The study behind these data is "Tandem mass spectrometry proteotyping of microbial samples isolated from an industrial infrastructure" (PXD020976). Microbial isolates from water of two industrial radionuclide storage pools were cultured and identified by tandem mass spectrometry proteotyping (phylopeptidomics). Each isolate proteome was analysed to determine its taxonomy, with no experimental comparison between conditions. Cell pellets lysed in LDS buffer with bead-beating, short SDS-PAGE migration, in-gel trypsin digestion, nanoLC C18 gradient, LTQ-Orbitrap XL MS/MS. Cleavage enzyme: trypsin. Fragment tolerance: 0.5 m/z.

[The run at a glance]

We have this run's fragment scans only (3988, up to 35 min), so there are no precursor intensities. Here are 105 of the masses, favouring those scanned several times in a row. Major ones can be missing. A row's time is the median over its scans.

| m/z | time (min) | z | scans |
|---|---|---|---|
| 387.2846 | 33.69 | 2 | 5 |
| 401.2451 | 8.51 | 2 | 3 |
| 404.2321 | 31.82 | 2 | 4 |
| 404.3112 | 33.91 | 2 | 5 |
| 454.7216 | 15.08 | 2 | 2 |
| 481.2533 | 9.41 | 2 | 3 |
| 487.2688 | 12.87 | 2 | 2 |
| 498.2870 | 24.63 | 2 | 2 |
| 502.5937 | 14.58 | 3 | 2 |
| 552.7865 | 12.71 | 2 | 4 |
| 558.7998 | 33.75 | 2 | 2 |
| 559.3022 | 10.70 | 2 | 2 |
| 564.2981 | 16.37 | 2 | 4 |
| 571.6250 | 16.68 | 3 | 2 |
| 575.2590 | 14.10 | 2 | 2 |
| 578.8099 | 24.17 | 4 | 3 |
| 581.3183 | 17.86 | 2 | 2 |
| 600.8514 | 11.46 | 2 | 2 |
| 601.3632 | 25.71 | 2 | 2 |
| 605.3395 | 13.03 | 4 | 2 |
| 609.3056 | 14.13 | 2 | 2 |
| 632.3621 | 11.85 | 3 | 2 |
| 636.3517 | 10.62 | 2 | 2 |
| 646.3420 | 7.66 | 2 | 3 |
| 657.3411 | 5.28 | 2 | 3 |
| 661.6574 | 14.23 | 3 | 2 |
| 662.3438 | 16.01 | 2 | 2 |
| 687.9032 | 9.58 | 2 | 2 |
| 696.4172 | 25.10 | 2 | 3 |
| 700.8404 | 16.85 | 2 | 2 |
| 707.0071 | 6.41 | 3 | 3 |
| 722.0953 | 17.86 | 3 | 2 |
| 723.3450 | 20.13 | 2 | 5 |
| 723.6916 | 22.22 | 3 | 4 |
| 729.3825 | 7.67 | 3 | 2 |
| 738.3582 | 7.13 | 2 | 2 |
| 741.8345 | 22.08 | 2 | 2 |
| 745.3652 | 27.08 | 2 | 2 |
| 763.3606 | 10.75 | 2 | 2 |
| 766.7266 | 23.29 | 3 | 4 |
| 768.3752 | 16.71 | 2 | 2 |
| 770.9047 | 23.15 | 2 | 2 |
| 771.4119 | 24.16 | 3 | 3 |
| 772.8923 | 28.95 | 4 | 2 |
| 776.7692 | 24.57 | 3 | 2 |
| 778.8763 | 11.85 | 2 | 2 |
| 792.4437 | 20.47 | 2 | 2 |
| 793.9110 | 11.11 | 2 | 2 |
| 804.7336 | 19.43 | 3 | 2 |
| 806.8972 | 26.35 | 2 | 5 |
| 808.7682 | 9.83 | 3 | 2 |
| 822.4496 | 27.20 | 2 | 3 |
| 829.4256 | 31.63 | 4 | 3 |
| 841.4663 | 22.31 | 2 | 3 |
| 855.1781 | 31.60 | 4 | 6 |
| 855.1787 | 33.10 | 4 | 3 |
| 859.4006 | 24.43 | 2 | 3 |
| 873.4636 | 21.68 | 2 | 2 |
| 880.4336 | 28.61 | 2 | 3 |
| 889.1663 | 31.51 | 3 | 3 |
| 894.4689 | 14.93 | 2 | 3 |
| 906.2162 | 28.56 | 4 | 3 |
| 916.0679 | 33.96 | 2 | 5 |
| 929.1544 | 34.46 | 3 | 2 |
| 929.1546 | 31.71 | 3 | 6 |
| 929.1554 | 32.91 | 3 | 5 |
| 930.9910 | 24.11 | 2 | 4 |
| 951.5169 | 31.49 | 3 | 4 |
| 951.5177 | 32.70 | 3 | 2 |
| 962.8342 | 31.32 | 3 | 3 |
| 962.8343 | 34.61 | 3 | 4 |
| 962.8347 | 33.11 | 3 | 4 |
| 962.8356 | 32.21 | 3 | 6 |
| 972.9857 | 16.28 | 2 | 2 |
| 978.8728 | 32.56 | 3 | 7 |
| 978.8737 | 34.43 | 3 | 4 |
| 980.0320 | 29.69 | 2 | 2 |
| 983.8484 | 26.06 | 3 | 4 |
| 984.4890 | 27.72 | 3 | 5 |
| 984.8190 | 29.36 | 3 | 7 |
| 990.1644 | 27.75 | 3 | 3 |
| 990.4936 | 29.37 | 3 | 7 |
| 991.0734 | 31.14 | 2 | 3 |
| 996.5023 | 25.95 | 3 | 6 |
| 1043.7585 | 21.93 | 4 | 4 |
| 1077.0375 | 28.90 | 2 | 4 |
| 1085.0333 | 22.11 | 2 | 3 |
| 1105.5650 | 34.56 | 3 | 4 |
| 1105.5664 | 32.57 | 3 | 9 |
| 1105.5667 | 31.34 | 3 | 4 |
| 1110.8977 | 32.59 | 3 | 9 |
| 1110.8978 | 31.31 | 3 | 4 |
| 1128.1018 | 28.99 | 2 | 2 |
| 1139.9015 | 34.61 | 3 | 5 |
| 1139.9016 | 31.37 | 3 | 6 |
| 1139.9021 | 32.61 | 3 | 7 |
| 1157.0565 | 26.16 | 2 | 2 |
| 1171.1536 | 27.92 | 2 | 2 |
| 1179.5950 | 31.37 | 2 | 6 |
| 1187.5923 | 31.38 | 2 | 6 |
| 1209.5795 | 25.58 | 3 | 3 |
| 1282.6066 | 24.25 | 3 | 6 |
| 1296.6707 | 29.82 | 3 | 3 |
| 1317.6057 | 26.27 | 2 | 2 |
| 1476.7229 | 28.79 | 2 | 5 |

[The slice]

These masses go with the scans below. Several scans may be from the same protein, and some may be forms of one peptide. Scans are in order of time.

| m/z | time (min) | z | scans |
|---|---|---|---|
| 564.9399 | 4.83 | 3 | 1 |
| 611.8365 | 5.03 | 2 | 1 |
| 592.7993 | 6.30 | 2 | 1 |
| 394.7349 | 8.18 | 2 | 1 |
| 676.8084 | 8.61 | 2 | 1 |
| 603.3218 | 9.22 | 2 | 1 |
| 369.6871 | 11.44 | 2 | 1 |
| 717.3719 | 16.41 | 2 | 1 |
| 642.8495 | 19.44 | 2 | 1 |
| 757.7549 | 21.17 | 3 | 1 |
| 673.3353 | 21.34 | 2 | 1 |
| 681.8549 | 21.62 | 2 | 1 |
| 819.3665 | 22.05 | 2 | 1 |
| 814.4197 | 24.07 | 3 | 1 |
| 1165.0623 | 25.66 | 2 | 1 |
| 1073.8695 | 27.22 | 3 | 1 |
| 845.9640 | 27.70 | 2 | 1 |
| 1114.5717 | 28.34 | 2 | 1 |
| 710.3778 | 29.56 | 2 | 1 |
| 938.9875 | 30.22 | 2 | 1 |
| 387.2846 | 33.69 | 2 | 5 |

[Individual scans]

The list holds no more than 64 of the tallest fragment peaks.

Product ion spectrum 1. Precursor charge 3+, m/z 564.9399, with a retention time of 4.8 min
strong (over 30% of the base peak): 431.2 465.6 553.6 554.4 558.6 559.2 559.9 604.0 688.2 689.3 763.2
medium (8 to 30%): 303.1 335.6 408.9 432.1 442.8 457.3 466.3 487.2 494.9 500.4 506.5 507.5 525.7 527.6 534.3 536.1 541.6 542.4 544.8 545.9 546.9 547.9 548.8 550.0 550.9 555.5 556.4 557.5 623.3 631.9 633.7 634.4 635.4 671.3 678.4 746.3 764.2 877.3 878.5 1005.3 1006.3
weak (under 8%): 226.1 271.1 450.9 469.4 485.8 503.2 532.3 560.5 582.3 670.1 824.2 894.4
Possible sequences:
1. NRSEFENKQEQQR (very high)
Explained peaks: 559.2 (precursor-H2O³⁺), 688.2 (y5), 465.6 (y7²⁺), 763.2 (b6), 431.2 (y3), 689.3 (y5 M+1), 604.0 (y9²⁺), 487.2 (b4), 764.2 (b6 M+1), 877.3 (b7), 408.9 (y6²⁺), 631.9 (b10²⁺), 303.1 (y2), 432.1 (y3 M+1), 271.1 (b2), 503.2 (b8²⁺)

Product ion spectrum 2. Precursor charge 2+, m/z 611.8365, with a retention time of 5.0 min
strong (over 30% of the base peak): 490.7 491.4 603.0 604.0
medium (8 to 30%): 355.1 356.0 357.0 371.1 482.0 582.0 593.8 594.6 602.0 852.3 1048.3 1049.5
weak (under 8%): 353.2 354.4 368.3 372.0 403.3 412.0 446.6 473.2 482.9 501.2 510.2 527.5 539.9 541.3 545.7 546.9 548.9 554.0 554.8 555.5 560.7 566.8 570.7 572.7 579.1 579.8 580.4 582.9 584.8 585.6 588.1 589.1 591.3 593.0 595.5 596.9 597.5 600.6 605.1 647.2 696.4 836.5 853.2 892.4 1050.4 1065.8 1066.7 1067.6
Possible sequences:
1. IEASSAHRPVR (high)
Explained peaks: 490.7 (y9²⁺), 603.0 (precursor-H2O²⁺), 371.1 (y3), 1048.3 (b10), 852.3 (b8), 1049.5 (b10 M+1), 510.2 (y4-NH3), 853.2 (b8 M+1), 372.0 (y3 M+1), 647.2 (y5-NH3), 353.2 (y3-H2O), 892.4 (y8-NH3)

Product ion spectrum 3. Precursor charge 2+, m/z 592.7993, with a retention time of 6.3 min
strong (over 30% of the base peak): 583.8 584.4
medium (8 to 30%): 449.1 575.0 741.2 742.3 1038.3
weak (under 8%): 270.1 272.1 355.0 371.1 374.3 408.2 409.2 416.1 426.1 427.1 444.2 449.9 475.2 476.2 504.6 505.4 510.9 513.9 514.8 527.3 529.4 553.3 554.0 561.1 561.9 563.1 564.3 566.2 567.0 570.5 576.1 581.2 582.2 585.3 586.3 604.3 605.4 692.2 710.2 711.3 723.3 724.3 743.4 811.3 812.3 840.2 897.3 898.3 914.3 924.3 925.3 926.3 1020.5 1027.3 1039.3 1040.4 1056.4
Possible sequences:
1. GTEGVHETNLK (very high)
Explained peaks: 583.8 (precursor-H2O²⁺), 741.2 (y6), 449.1 (y8²⁺), 1038.3 (b10), 742.3 (y6 M+1), 513.9 (y9²⁺), 426.1 (b5-H2O), 604.3 (y5), 581.2 (b6), 475.2 (y4), 710.2 (b7), 444.2 (b5), 811.3 (b8), 371.1 (y6²⁺), 1039.3 (b10 M+1), 582.2 (b6 M+1), 925.3 (b9), 553.3 (a6), 416.1 (a5), 427.1 (b5-H2O M+1), 476.2 (y4 M+1), 605.4 (y5 M+1), 812.3 (b8 M+1), 711.3 (b7 M+1), 926.3 (b9 M+1)

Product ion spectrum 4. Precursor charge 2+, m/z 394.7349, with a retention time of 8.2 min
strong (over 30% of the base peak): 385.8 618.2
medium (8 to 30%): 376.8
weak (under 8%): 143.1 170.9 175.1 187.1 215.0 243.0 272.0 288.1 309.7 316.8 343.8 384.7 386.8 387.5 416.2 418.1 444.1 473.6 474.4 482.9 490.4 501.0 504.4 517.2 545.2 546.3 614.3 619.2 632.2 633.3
Possible sequences:
1. AVTTQLR (moderate)
Explained peaks: 385.8 (precursor-H2O²⁺), 618.2 (y5), 619.2 (y5 M+1), 170.9 (b2), 288.1 (y2), 501.0 (b5), 517.2 (y4), 309.7 (y5²⁺), 143.1 (a2), 416.2 (y3)

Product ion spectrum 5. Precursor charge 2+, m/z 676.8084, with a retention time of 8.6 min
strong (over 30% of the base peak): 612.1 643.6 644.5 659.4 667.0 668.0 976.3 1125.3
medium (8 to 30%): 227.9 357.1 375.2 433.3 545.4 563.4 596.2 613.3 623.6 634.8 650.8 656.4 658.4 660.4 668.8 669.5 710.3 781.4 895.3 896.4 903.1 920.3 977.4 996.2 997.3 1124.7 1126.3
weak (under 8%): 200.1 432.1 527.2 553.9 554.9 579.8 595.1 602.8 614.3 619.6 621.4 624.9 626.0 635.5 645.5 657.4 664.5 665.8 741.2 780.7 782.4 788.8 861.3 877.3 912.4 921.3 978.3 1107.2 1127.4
Possible sequences: unidentified

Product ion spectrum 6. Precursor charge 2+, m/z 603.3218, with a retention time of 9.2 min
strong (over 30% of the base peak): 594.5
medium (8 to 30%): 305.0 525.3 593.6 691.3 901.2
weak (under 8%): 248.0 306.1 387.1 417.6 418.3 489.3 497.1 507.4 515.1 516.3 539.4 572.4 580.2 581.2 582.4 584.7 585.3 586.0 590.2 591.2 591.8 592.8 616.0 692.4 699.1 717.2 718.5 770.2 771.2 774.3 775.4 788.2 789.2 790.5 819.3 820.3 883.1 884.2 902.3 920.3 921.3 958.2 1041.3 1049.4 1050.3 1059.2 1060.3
Possible sequences:
1. GVETQTTAIGTK (very high)
Explained peaks: 594.5 (precursor-H2O²⁺), 901.2 (b9), 305.0 (y3), 691.3 (y7), 525.3 (y10²⁺), 920.3 (y9), 515.1 (b5), 788.2 (b8), 590.2 (y6), 819.3 (y8), 489.3 (y5), 921.3 (y9 M+1), 1059.2 (b11), 692.4 (y7 M+1), 717.2 (b7), 616.0 (b6), 770.2 (b8-H2O), 1049.4 (y10), 591.2 (y6 M+1), 1060.3 (b11 M+1), 1050.3 (y10 M+1), 248.0 (y2), 820.3 (y8 M+1), 789.2 (b8 M+1)

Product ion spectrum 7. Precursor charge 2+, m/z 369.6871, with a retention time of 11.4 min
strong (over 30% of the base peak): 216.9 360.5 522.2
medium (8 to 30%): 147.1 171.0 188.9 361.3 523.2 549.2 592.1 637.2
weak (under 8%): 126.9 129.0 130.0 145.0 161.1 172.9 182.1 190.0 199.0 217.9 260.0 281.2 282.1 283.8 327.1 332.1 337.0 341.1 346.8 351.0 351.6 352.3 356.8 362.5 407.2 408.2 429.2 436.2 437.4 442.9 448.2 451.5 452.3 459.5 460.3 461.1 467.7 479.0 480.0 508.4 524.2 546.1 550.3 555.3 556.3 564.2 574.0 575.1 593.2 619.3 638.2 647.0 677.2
Possible sequences:
1. TASSTGSK (low)
Explained peaks: 360.5 (precursor-H2O²⁺), 637.2 (y7), 147.1 (y1), 549.2 (y6-NH3), 592.1 (b7), 638.2 (y7 M+1), 129.0 (y1-H2O), 172.9 (b2), 461.1 (y5-H2O), 564.2 (a7), 593.2 (b7 M+1), 550.3 (y6-NH3 M+1), 145.0 (a2), 448.2 (b5)

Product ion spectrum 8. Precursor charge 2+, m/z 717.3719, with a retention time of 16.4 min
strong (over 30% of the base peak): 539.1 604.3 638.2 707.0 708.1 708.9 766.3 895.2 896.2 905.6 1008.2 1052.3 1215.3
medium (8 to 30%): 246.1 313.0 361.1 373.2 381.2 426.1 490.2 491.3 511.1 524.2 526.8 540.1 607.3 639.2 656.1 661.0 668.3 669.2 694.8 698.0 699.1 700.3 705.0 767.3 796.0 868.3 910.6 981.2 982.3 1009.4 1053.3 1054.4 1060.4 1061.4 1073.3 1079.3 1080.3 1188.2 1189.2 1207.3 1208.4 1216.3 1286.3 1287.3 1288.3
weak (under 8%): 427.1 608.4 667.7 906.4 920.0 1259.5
Possible sequences:
1. ILGAAIEQNYDAR (very high)
Explained peaks: 895.2 (y7), 708.1 (precursor-H2O²⁺), 896.2 (y7 M+1), 604.3 (y11²⁺), 1008.2 (y8), 766.3 (y6), 539.1 (b6), 638.2 (y5), 1079.3 (y9), 426.1 (b5), 1009.4 (y8 M+1), 361.1 (y3), 1080.3 (y9 M+1), 246.1 (y2), 1073.3 (b10), 767.3 (y6 M+1), 1207.3 (y11), 668.3 (b7), 540.1 (b6 M+1), 639.2 (y5 M+1), 524.2 (y4), 1208.4 (y11 M+1), 1259.5 (b12), 427.1 (b5 M+1)

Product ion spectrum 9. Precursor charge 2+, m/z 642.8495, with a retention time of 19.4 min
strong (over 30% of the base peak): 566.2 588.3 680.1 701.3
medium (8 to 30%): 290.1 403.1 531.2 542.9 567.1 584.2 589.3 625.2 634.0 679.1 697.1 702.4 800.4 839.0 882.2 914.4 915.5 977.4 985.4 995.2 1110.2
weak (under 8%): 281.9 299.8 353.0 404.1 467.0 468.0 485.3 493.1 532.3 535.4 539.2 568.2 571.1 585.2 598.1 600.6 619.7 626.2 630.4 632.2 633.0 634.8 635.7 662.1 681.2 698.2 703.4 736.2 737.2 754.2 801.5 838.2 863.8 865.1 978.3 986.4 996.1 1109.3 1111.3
Possible sequences:
1. EAVANVIGQLDR (very high)
Explained peaks: 588.3 (y5), 701.3 (y6), 566.2 (b6-H2O), 680.1 (b7-NH3), 584.2 (b6), 697.1 (b7), 702.4 (y6 M+1), 589.3 (y5 M+1), 403.1 (y3), 914.4 (y8), 985.4 (y9), 634.0 (precursor-H2O²⁺), 531.2 (y4), 290.1 (y2), 800.4 (y7), 995.2 (b10), 915.5 (y8 M+1), 542.9 (y10²⁺), 977.4 (b10-H2O), 882.2 (b9), 737.2 (b8-NH3), 681.2 (b7-NH3 M+1), 986.4 (y9 M+1), 585.2 (b6 M+1), 996.1 (b10 M+1), 754.2 (b8), 698.2 (b7 M+1), 978.3 (b10-H2O M+1), 801.5 (y7 M+1), 353.0 (b4-H2O), 485.3 (b5), 404.1 (y3 M+1), 571.1 (y5-NH3), 532.3 (y4 M+1), 736.2 (b8-H2O), 281.9 (b3-H2O)

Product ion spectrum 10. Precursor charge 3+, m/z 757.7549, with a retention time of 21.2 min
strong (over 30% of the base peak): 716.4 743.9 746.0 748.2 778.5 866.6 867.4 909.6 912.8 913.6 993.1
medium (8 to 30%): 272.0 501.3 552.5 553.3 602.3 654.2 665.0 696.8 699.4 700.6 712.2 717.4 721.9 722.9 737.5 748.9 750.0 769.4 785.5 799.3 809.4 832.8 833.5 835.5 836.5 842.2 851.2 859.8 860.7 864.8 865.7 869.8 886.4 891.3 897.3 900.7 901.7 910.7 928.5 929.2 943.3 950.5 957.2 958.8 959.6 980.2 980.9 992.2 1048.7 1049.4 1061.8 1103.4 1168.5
Possible sequences:
1. AGLIVVTTDKGLC[+57.0215]GGLNTNVLR (very high)
Explained peaks: 778.5 (b16²⁺), 909.6 (y17²⁺), 716.4 (y6), 721.9 (b15²⁺), 1049.4 (b21²⁺), 552.5 (y10²⁺), 835.5 (b17²⁺), 602.3 (y5), 943.3 (y9 or b19²⁺), 665.0 (b13²⁺), 859.8 (y16²⁺), 809.4 (y15²⁺), 737.5 (b8-H2O), 699.4 (y6-NH3), 886.4 (y8 or b18²⁺), 1103.4 (y10), 717.4 (y6 M+1), 501.3 (y4)

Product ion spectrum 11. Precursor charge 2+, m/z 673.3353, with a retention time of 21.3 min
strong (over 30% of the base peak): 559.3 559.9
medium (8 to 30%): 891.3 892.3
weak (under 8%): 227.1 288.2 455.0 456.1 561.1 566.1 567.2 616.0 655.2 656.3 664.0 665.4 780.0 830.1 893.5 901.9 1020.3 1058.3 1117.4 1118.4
Possible sequences:
1. DLPEPEVYDLR (very high)
Explained peaks: 559.3 (y9²⁺), 891.3 (y7), 892.3 (y7 M+1), 1117.4 (y9), 455.0 (b4), 566.1 (y4), 288.2 (y2), 1118.4 (y9 M+1), 1058.3 (b9), 456.1 (b4 M+1), 567.2 (y4 M+1)

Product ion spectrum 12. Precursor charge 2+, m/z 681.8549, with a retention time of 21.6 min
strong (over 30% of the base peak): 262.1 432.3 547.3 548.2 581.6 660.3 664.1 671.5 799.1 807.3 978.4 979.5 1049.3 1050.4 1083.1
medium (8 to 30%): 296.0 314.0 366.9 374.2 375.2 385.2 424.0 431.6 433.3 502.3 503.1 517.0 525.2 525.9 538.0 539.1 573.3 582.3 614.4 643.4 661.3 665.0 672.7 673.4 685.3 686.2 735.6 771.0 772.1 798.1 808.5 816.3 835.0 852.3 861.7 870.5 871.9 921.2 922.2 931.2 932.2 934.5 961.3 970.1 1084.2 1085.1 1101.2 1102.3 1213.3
Possible sequences:
1. EAIAGNFIDGLSR (very high)
Explained peaks: 978.4 (y9), 547.3 (y5), 1049.3 (y10), 660.3 (y6), 262.1 (y2), 1050.4 (y10 M+1), 807.3 (y7), 979.5 (y9 M+1), 432.3 (y4), 581.6 (y11²⁺), 548.2 (y5 M+1), 661.3 (y6 M+1), 921.2 (y8), 525.2 (y10²⁺), 296.0 (b3-H2O), 808.5 (y7 M+1), 931.2 (b9), 686.2 (b7-NH3), 314.0 (b3), 424.0 (b5-H2O), 433.3 (y4 M+1), 922.2 (y8 M+1), 685.3 (b7-H2O), 932.2 (b9 M+1), 816.3 (b8), 385.2 (b4)

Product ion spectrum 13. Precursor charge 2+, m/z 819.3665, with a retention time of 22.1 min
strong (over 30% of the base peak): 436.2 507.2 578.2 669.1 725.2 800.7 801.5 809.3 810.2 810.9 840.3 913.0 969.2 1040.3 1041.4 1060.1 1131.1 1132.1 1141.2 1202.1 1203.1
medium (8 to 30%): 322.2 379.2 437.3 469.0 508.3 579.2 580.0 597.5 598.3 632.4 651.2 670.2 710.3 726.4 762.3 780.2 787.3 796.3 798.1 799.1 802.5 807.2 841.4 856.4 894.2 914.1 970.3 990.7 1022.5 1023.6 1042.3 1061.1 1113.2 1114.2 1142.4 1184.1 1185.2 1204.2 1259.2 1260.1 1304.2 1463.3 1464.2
Possible sequences:
1. FADYTAEDFAAGGFR (very high)
Explained peaks: 436.2 (y4), 810.2 (precursor-H2O²⁺), 507.2 (y5), 1202.1 (b11), 969.2 (y9), 1040.3 (y10), 1141.2 (y11), 578.2 (y6), 840.3 (y8), 725.2 (y7), 1041.4 (y10 M+1), 1131.1 (b10), 1203.1 (b11 M+1), 913.0 (b8), 1060.1 (b9), 669.1 (b6), 970.3 (y9 M+1), 1142.4 (y11 M+1), 579.2 (y6 M+1), 798.1 (b7), 379.2 (y3), 841.4 (y8 M+1), 437.3 (y4 M+1), 508.3 (y5 M+1), 1259.2 (b12), 598.3 (b5), 1463.3 (b14), 651.2 (b6-H2O), 1061.1 (b9 M+1), 1464.2 (b14 M+1), 1304.2 (y12), 726.4 (y7 M+1), 780.2 (b7-H2O), 670.2 (b6 M+1), 710.3 (y13²⁺), 914.1 (b8 M+1), 469.0 (a4), 1113.2 (b10-H2O), 1260.1 (b12 M+1), 322.2 (y2), 799.1 (b7 M+1)

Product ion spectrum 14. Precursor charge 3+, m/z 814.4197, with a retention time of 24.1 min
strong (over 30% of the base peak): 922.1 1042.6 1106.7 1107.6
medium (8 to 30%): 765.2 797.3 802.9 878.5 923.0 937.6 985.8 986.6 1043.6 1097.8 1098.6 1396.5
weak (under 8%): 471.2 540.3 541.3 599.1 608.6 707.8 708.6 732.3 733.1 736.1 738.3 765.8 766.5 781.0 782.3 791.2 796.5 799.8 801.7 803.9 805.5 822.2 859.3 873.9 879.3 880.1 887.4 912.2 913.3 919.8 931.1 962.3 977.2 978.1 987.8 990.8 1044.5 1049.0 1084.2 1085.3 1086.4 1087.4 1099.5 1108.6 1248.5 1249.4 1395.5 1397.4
Possible sequences:
1. TQQLQSLIDQAWEDRANLSPK (very high)
Explained peaks: 1106.7 (y19²⁺), 1042.6 (y18²⁺), 922.1 (y16²⁺), 985.8 (y17²⁺), 765.2 (y13²⁺), 1097.8 (y19-H2O²⁺), 878.5 (y15²⁺), 471.2 (b4), 540.3 (y5-H2O), 707.8 (y12²⁺)

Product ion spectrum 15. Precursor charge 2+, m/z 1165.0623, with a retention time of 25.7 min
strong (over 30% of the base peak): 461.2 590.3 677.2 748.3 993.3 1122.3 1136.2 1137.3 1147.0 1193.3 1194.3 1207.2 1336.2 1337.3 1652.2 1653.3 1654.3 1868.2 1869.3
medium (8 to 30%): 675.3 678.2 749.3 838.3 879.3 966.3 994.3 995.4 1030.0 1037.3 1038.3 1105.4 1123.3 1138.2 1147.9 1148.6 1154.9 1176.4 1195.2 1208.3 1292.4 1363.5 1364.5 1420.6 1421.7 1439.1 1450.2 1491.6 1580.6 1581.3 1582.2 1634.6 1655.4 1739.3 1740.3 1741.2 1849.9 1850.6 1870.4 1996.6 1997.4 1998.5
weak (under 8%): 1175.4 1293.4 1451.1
Possible sequences:
1. YVEALVYQAVAENMASEQSAR (very high)
Explained peaks: 677.2 (y6), 1136.2 (b10), 993.3 (y9), 1193.3 (y11), 1122.3 (y10), 748.3 (y7), 1194.3 (y11 M+1), 1137.3 (b10 M+1), 590.3 (y5), 461.2 (y4), 1996.6 (b18), 1123.3 (y10 M+1), 994.3 (y9 M+1), 1997.4 (b18 M+1), 678.2 (y6 M+1), 1037.3 (b9), 1292.4 (y12), 879.3 (y8), 1038.3 (b9 M+1), 1363.5 (y13), 1850.6 (b17-H2O), 675.3 (b6), 749.3 (y7 M+1), 1364.5 (y13 M+1), 966.3 (b8), 838.3 (b7), 1491.6 (y14), 1634.6 (b15-H2O), 1176.4 (y11-NH3), 1105.4 (y10-NH3), 1293.4 (y12 M+1), 1175.4 (y11-H2O)

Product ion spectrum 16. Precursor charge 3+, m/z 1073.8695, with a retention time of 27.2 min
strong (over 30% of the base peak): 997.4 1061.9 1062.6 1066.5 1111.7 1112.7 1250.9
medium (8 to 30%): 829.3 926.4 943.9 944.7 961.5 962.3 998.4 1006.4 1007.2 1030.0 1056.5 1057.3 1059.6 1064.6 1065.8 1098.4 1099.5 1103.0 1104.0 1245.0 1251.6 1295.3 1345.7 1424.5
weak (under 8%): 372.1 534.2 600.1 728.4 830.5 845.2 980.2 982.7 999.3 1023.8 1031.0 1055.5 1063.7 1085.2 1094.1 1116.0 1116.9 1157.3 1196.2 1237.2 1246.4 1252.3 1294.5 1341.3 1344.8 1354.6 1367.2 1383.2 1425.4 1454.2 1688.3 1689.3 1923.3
Possible sequences:
1. AIAGSLTDQDIANLAAYYAAQTPATQNNPQK (high)
Explained peaks: 997.4 (y9), 1111.7 (b22²⁺), 1061.9 (b21²⁺), 1098.4 (y10), 998.4 (y9 M+1), 926.4 (b18²⁺), 1424.5 (b28²⁺), 829.3 (y7), 1103.0 (b22-H2O²⁺), 962.3 (b19²⁺), 1099.5 (y10 M+1), 372.1 (y3), 1237.2 (y23-H2O²⁺), 1294.5 (y24-H2O²⁺), 728.4 (y6), 600.1 (y5), 830.5 (y7 M+1), 1454.2 (y27²⁺), 1196.2 (b24²⁺), 1354.6 (y25²⁺), 845.2 (b17²⁺)

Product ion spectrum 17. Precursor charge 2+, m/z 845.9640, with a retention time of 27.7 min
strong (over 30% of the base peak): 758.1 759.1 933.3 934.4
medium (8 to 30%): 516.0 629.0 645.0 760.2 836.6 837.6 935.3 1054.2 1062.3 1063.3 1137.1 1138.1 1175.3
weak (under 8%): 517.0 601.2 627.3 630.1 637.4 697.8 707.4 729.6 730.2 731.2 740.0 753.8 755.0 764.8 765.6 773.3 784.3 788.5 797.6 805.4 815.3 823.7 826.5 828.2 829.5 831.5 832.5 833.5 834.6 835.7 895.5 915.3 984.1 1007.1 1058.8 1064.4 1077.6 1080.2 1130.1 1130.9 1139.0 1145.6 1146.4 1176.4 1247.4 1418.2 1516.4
Possible sequences:
1. IALFALEPAQTFDVR (very high)
Explained peaks: 933.3 (y8), 758.1 (b7), 934.4 (y8 M+1), 759.1 (b7 M+1), 1062.3 (y9), 629.0 (b6), 1063.3 (y9 M+1), 836.6 (precursor-H2O²⁺), 1175.3 (y10), 516.0 (b5), 1054.2 (b10), 1176.4 (y10 M+1), 630.1 (b6 M+1), 730.2 (a7), 1516.4 (b14), 753.8 (y13²⁺), 601.2 (a6), 517.0 (b5 M+1), 915.3 (y8-H2O)

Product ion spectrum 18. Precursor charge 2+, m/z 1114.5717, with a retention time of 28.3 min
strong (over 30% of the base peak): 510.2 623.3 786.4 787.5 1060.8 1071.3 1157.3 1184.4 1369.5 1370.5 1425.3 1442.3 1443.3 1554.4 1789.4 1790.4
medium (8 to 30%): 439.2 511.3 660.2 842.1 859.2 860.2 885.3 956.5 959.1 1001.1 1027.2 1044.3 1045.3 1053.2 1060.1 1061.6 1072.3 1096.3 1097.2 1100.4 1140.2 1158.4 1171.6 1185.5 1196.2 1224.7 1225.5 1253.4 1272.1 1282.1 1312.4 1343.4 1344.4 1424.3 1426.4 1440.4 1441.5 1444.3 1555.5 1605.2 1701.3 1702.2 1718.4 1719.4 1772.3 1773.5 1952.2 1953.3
Possible sequences:
1. VQLDAFNAGQIDAVYLAYTR (very high)
Explained peaks: 786.4 (y6), 1369.5 (y12), 1442.3 (b14), 787.5 (y6 M+1), 1071.3 (y9), 1443.3 (b14 M+1), 510.2 (y4), 1554.4 (y14), 623.3 (y5), 1157.3 (b11), 1184.4 (y10), 1370.5 (y12 M+1), 439.2 (y3), 859.2 (b8), 1001.1 (y18²⁺), 1555.5 (y14 M+1), 1044.3 (b10), 1072.3 (y9 M+1), 1185.5 (y10 M+1), 885.3 (y7), 1158.4 (b11 M+1), 956.5 (y8), 1440.4 (y13), 1343.4 (b13), 1027.2 (b10-NH3), 860.2 (b8 M+1), 1312.4 (y11), 1045.3 (b10 M+1), 842.1 (b8-NH3), 511.3 (y4 M+1)

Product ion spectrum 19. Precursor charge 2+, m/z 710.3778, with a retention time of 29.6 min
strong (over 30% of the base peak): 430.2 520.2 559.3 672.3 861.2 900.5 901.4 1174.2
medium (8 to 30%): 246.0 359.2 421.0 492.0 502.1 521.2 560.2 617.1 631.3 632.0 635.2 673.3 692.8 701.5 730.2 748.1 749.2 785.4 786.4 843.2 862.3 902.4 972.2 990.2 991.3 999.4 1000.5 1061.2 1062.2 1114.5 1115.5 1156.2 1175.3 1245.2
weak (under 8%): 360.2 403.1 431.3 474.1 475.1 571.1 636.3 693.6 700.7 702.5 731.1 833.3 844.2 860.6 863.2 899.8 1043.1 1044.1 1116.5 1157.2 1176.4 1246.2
Possible sequences:
1. TGFDVDLIEALAR (very high)
Explained peaks: 900.5 (y8), 559.3 (y5), 672.3 (y6), 1174.2 (b11), 861.2 (b8), 430.2 (y4), 901.4 (y8 M+1), 520.2 (b5), 701.5 (precursor-H2O²⁺), 246.0 (y2), 785.4 (y7), 560.2 (y5 M+1), 1114.5 (y10), 748.1 (b7), 1061.2 (b10), 1175.3 (b11 M+1), 359.2 (y3), 673.3 (y6 M+1), 999.4 (y9), 635.2 (b6), 862.3 (b8 M+1), 631.3 (y11²⁺), 421.0 (b4), 730.2 (b7-H2O), 492.0 (a5), 502.1 (b5-H2O), 1115.5 (y10 M+1), 843.2 (b8-H2O), 1062.2 (b10 M+1), 786.4 (y7 M+1), 521.2 (b5 M+1), 749.2 (b7 M+1), 1000.5 (y9 M+1), 617.1 (b6-H2O), 972.2 (b9-H2O), 844.2 (b8-H2O M+1), 833.3 (a8), 360.2 (y3 M+1), 431.3 (y4 M+1), 636.3 (b6 M+1), 403.1 (b4-H2O), 731.1 (b7-H2O M+1)

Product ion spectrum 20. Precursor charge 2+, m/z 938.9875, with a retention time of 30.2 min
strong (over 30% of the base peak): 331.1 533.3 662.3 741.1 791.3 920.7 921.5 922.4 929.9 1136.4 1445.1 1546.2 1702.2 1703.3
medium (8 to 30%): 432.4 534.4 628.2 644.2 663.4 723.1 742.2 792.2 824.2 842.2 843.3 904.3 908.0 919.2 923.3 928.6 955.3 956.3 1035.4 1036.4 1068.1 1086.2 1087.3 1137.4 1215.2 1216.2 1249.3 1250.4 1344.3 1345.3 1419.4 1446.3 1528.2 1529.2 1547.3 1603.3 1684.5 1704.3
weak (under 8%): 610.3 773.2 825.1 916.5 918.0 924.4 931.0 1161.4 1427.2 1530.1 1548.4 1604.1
Possible sequences:
1. GVTEAGLITLMEETTGVR (very high)
Explained peaks: 791.3 (y7), 929.9 (precursor-H2O²⁺), 1136.4 (y10), 741.1 (b8), 533.3 (y5), 331.1 (y3), 662.3 (y6), 432.4 (y4), 955.3 (b10), 1035.4 (y9), 842.2 (b9), 1137.4 (y10 M+1), 792.2 (y7 M+1), 904.3 (y8-H2O), 843.3 (b9 M+1), 628.2 (b7), 1036.4 (y9 M+1), 723.1 (b8-H2O), 742.2 (b8 M+1), 663.4 (y6 M+1), 534.4 (y5 M+1), 1419.4 (y13), 644.2 (y6-H2O), 956.3 (b10 M+1), 773.2 (y7-H2O), 610.3 (b7-H2O)

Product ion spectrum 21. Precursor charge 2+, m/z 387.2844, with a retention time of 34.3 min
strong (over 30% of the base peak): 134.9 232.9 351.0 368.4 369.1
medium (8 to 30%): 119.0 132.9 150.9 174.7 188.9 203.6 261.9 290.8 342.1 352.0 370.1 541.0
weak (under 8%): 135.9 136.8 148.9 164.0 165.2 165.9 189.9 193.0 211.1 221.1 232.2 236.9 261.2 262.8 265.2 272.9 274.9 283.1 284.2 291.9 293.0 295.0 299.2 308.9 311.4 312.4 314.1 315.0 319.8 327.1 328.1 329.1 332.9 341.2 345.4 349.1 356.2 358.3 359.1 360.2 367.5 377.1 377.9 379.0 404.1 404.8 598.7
Possible sequences: unidentified

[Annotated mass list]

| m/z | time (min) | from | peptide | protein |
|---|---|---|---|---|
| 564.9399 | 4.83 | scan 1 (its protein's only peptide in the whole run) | NRSEFENKQEQQR | Membrane protein involved in colicin uptake (A0ABM9ILZ2) (rests on one peptide) |
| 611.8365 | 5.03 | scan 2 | IEASSAHRPVR | PDZ domain-containing protein (A0A7X2HS91) |
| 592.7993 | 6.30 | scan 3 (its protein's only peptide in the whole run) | GTEGVHETNLK | rpmI (rests on one peptide) |
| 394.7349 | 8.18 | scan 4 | AVTTQLR (uncertain) | atpG, if the peptide is right |
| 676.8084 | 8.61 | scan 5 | no label | - |
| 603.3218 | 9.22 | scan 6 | GVETQTTAIGTK | atpG |
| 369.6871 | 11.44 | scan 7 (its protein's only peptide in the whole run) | TASSTGSK (only a guess) | Adenine DNA glycosylase (A0A168CQX3), if the peptide is right (rests on one peptide) |
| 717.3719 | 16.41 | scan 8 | ILGAAIEQNYDAR | proS |
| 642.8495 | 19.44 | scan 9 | EAVANVIGQLDR | dapD |
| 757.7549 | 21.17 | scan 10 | AGLIVVTTDKGLC[+57.0215]GGLNTNVLR | atpG |
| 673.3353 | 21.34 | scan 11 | DLPEPEVYDLR | proS |
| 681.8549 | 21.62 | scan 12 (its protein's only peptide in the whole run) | EAIAGNFIDGLSR | fabI (rests on one peptide) |
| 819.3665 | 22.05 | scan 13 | FADYTAEDFAAGGFR | dapD |
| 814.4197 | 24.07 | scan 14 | TQQLQSLIDQAWEDRANLSPK | dapD |
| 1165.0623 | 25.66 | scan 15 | YVEALVYQAVAENMASEQSAR | atpG |
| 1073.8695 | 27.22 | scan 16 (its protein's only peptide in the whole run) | AIAGSLTDQDIANLAAYYAAQTPATQNNPQK | Cytochrome c (A0A1C0XJD4) (rests on one peptide) |
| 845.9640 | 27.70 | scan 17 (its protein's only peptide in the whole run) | IALFALEPAQTFDVR | LysR family transcriptional regulator (A0A1C0XE36) (rests on one peptide) |
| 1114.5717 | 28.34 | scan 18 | VQLDAFNAGQIDAVYLAYTR | atpG |
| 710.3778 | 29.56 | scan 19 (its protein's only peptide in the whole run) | TGFDVDLIEALAR | Transporter substrate-binding domain-containing protein (A0A7X2LAJ6) (rests on one peptide) |
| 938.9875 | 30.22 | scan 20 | GVTEAGLITLMEETTGVR | PDZ domain-containing protein (A0A7X2HS91) |
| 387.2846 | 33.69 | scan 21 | no label | - |

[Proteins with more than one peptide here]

- Scans 2 and 20: 2 peptides of PDZ domain-containing protein (GJQ57_23905, A0A7X2HS91, Ralstonia pickettii). These scans cover residues 56-66 and 447-464 of its 620 residues.
- Scans 6, 10, 15 and 18: 4 peptides of ATP synthase gamma chain (atpG, B2UGV0, Ralstonia pickettii). These scans cover residues 76-97, 110-121, 155-174 and 227-247 of its 291 residues. Scan 4 may belong here too.
- Scans 8 and 11: 2 peptides of Proline--tRNA ligase (proS, B2UCU9, Ralstonia pickettii). These scans cover residues 380-390 and 453-465 of its 574 residues.
- Scans 9, 13 and 14: 3 peptides of 2,3,4,5-tetrahydropyridine-2,6-dicarboxylate N-succinyltransferase (dapD, A0ABM9IR49, Ralstonia pickettii). These scans cover residues 2-22, 30-41 and 92-106 of its 275 residues.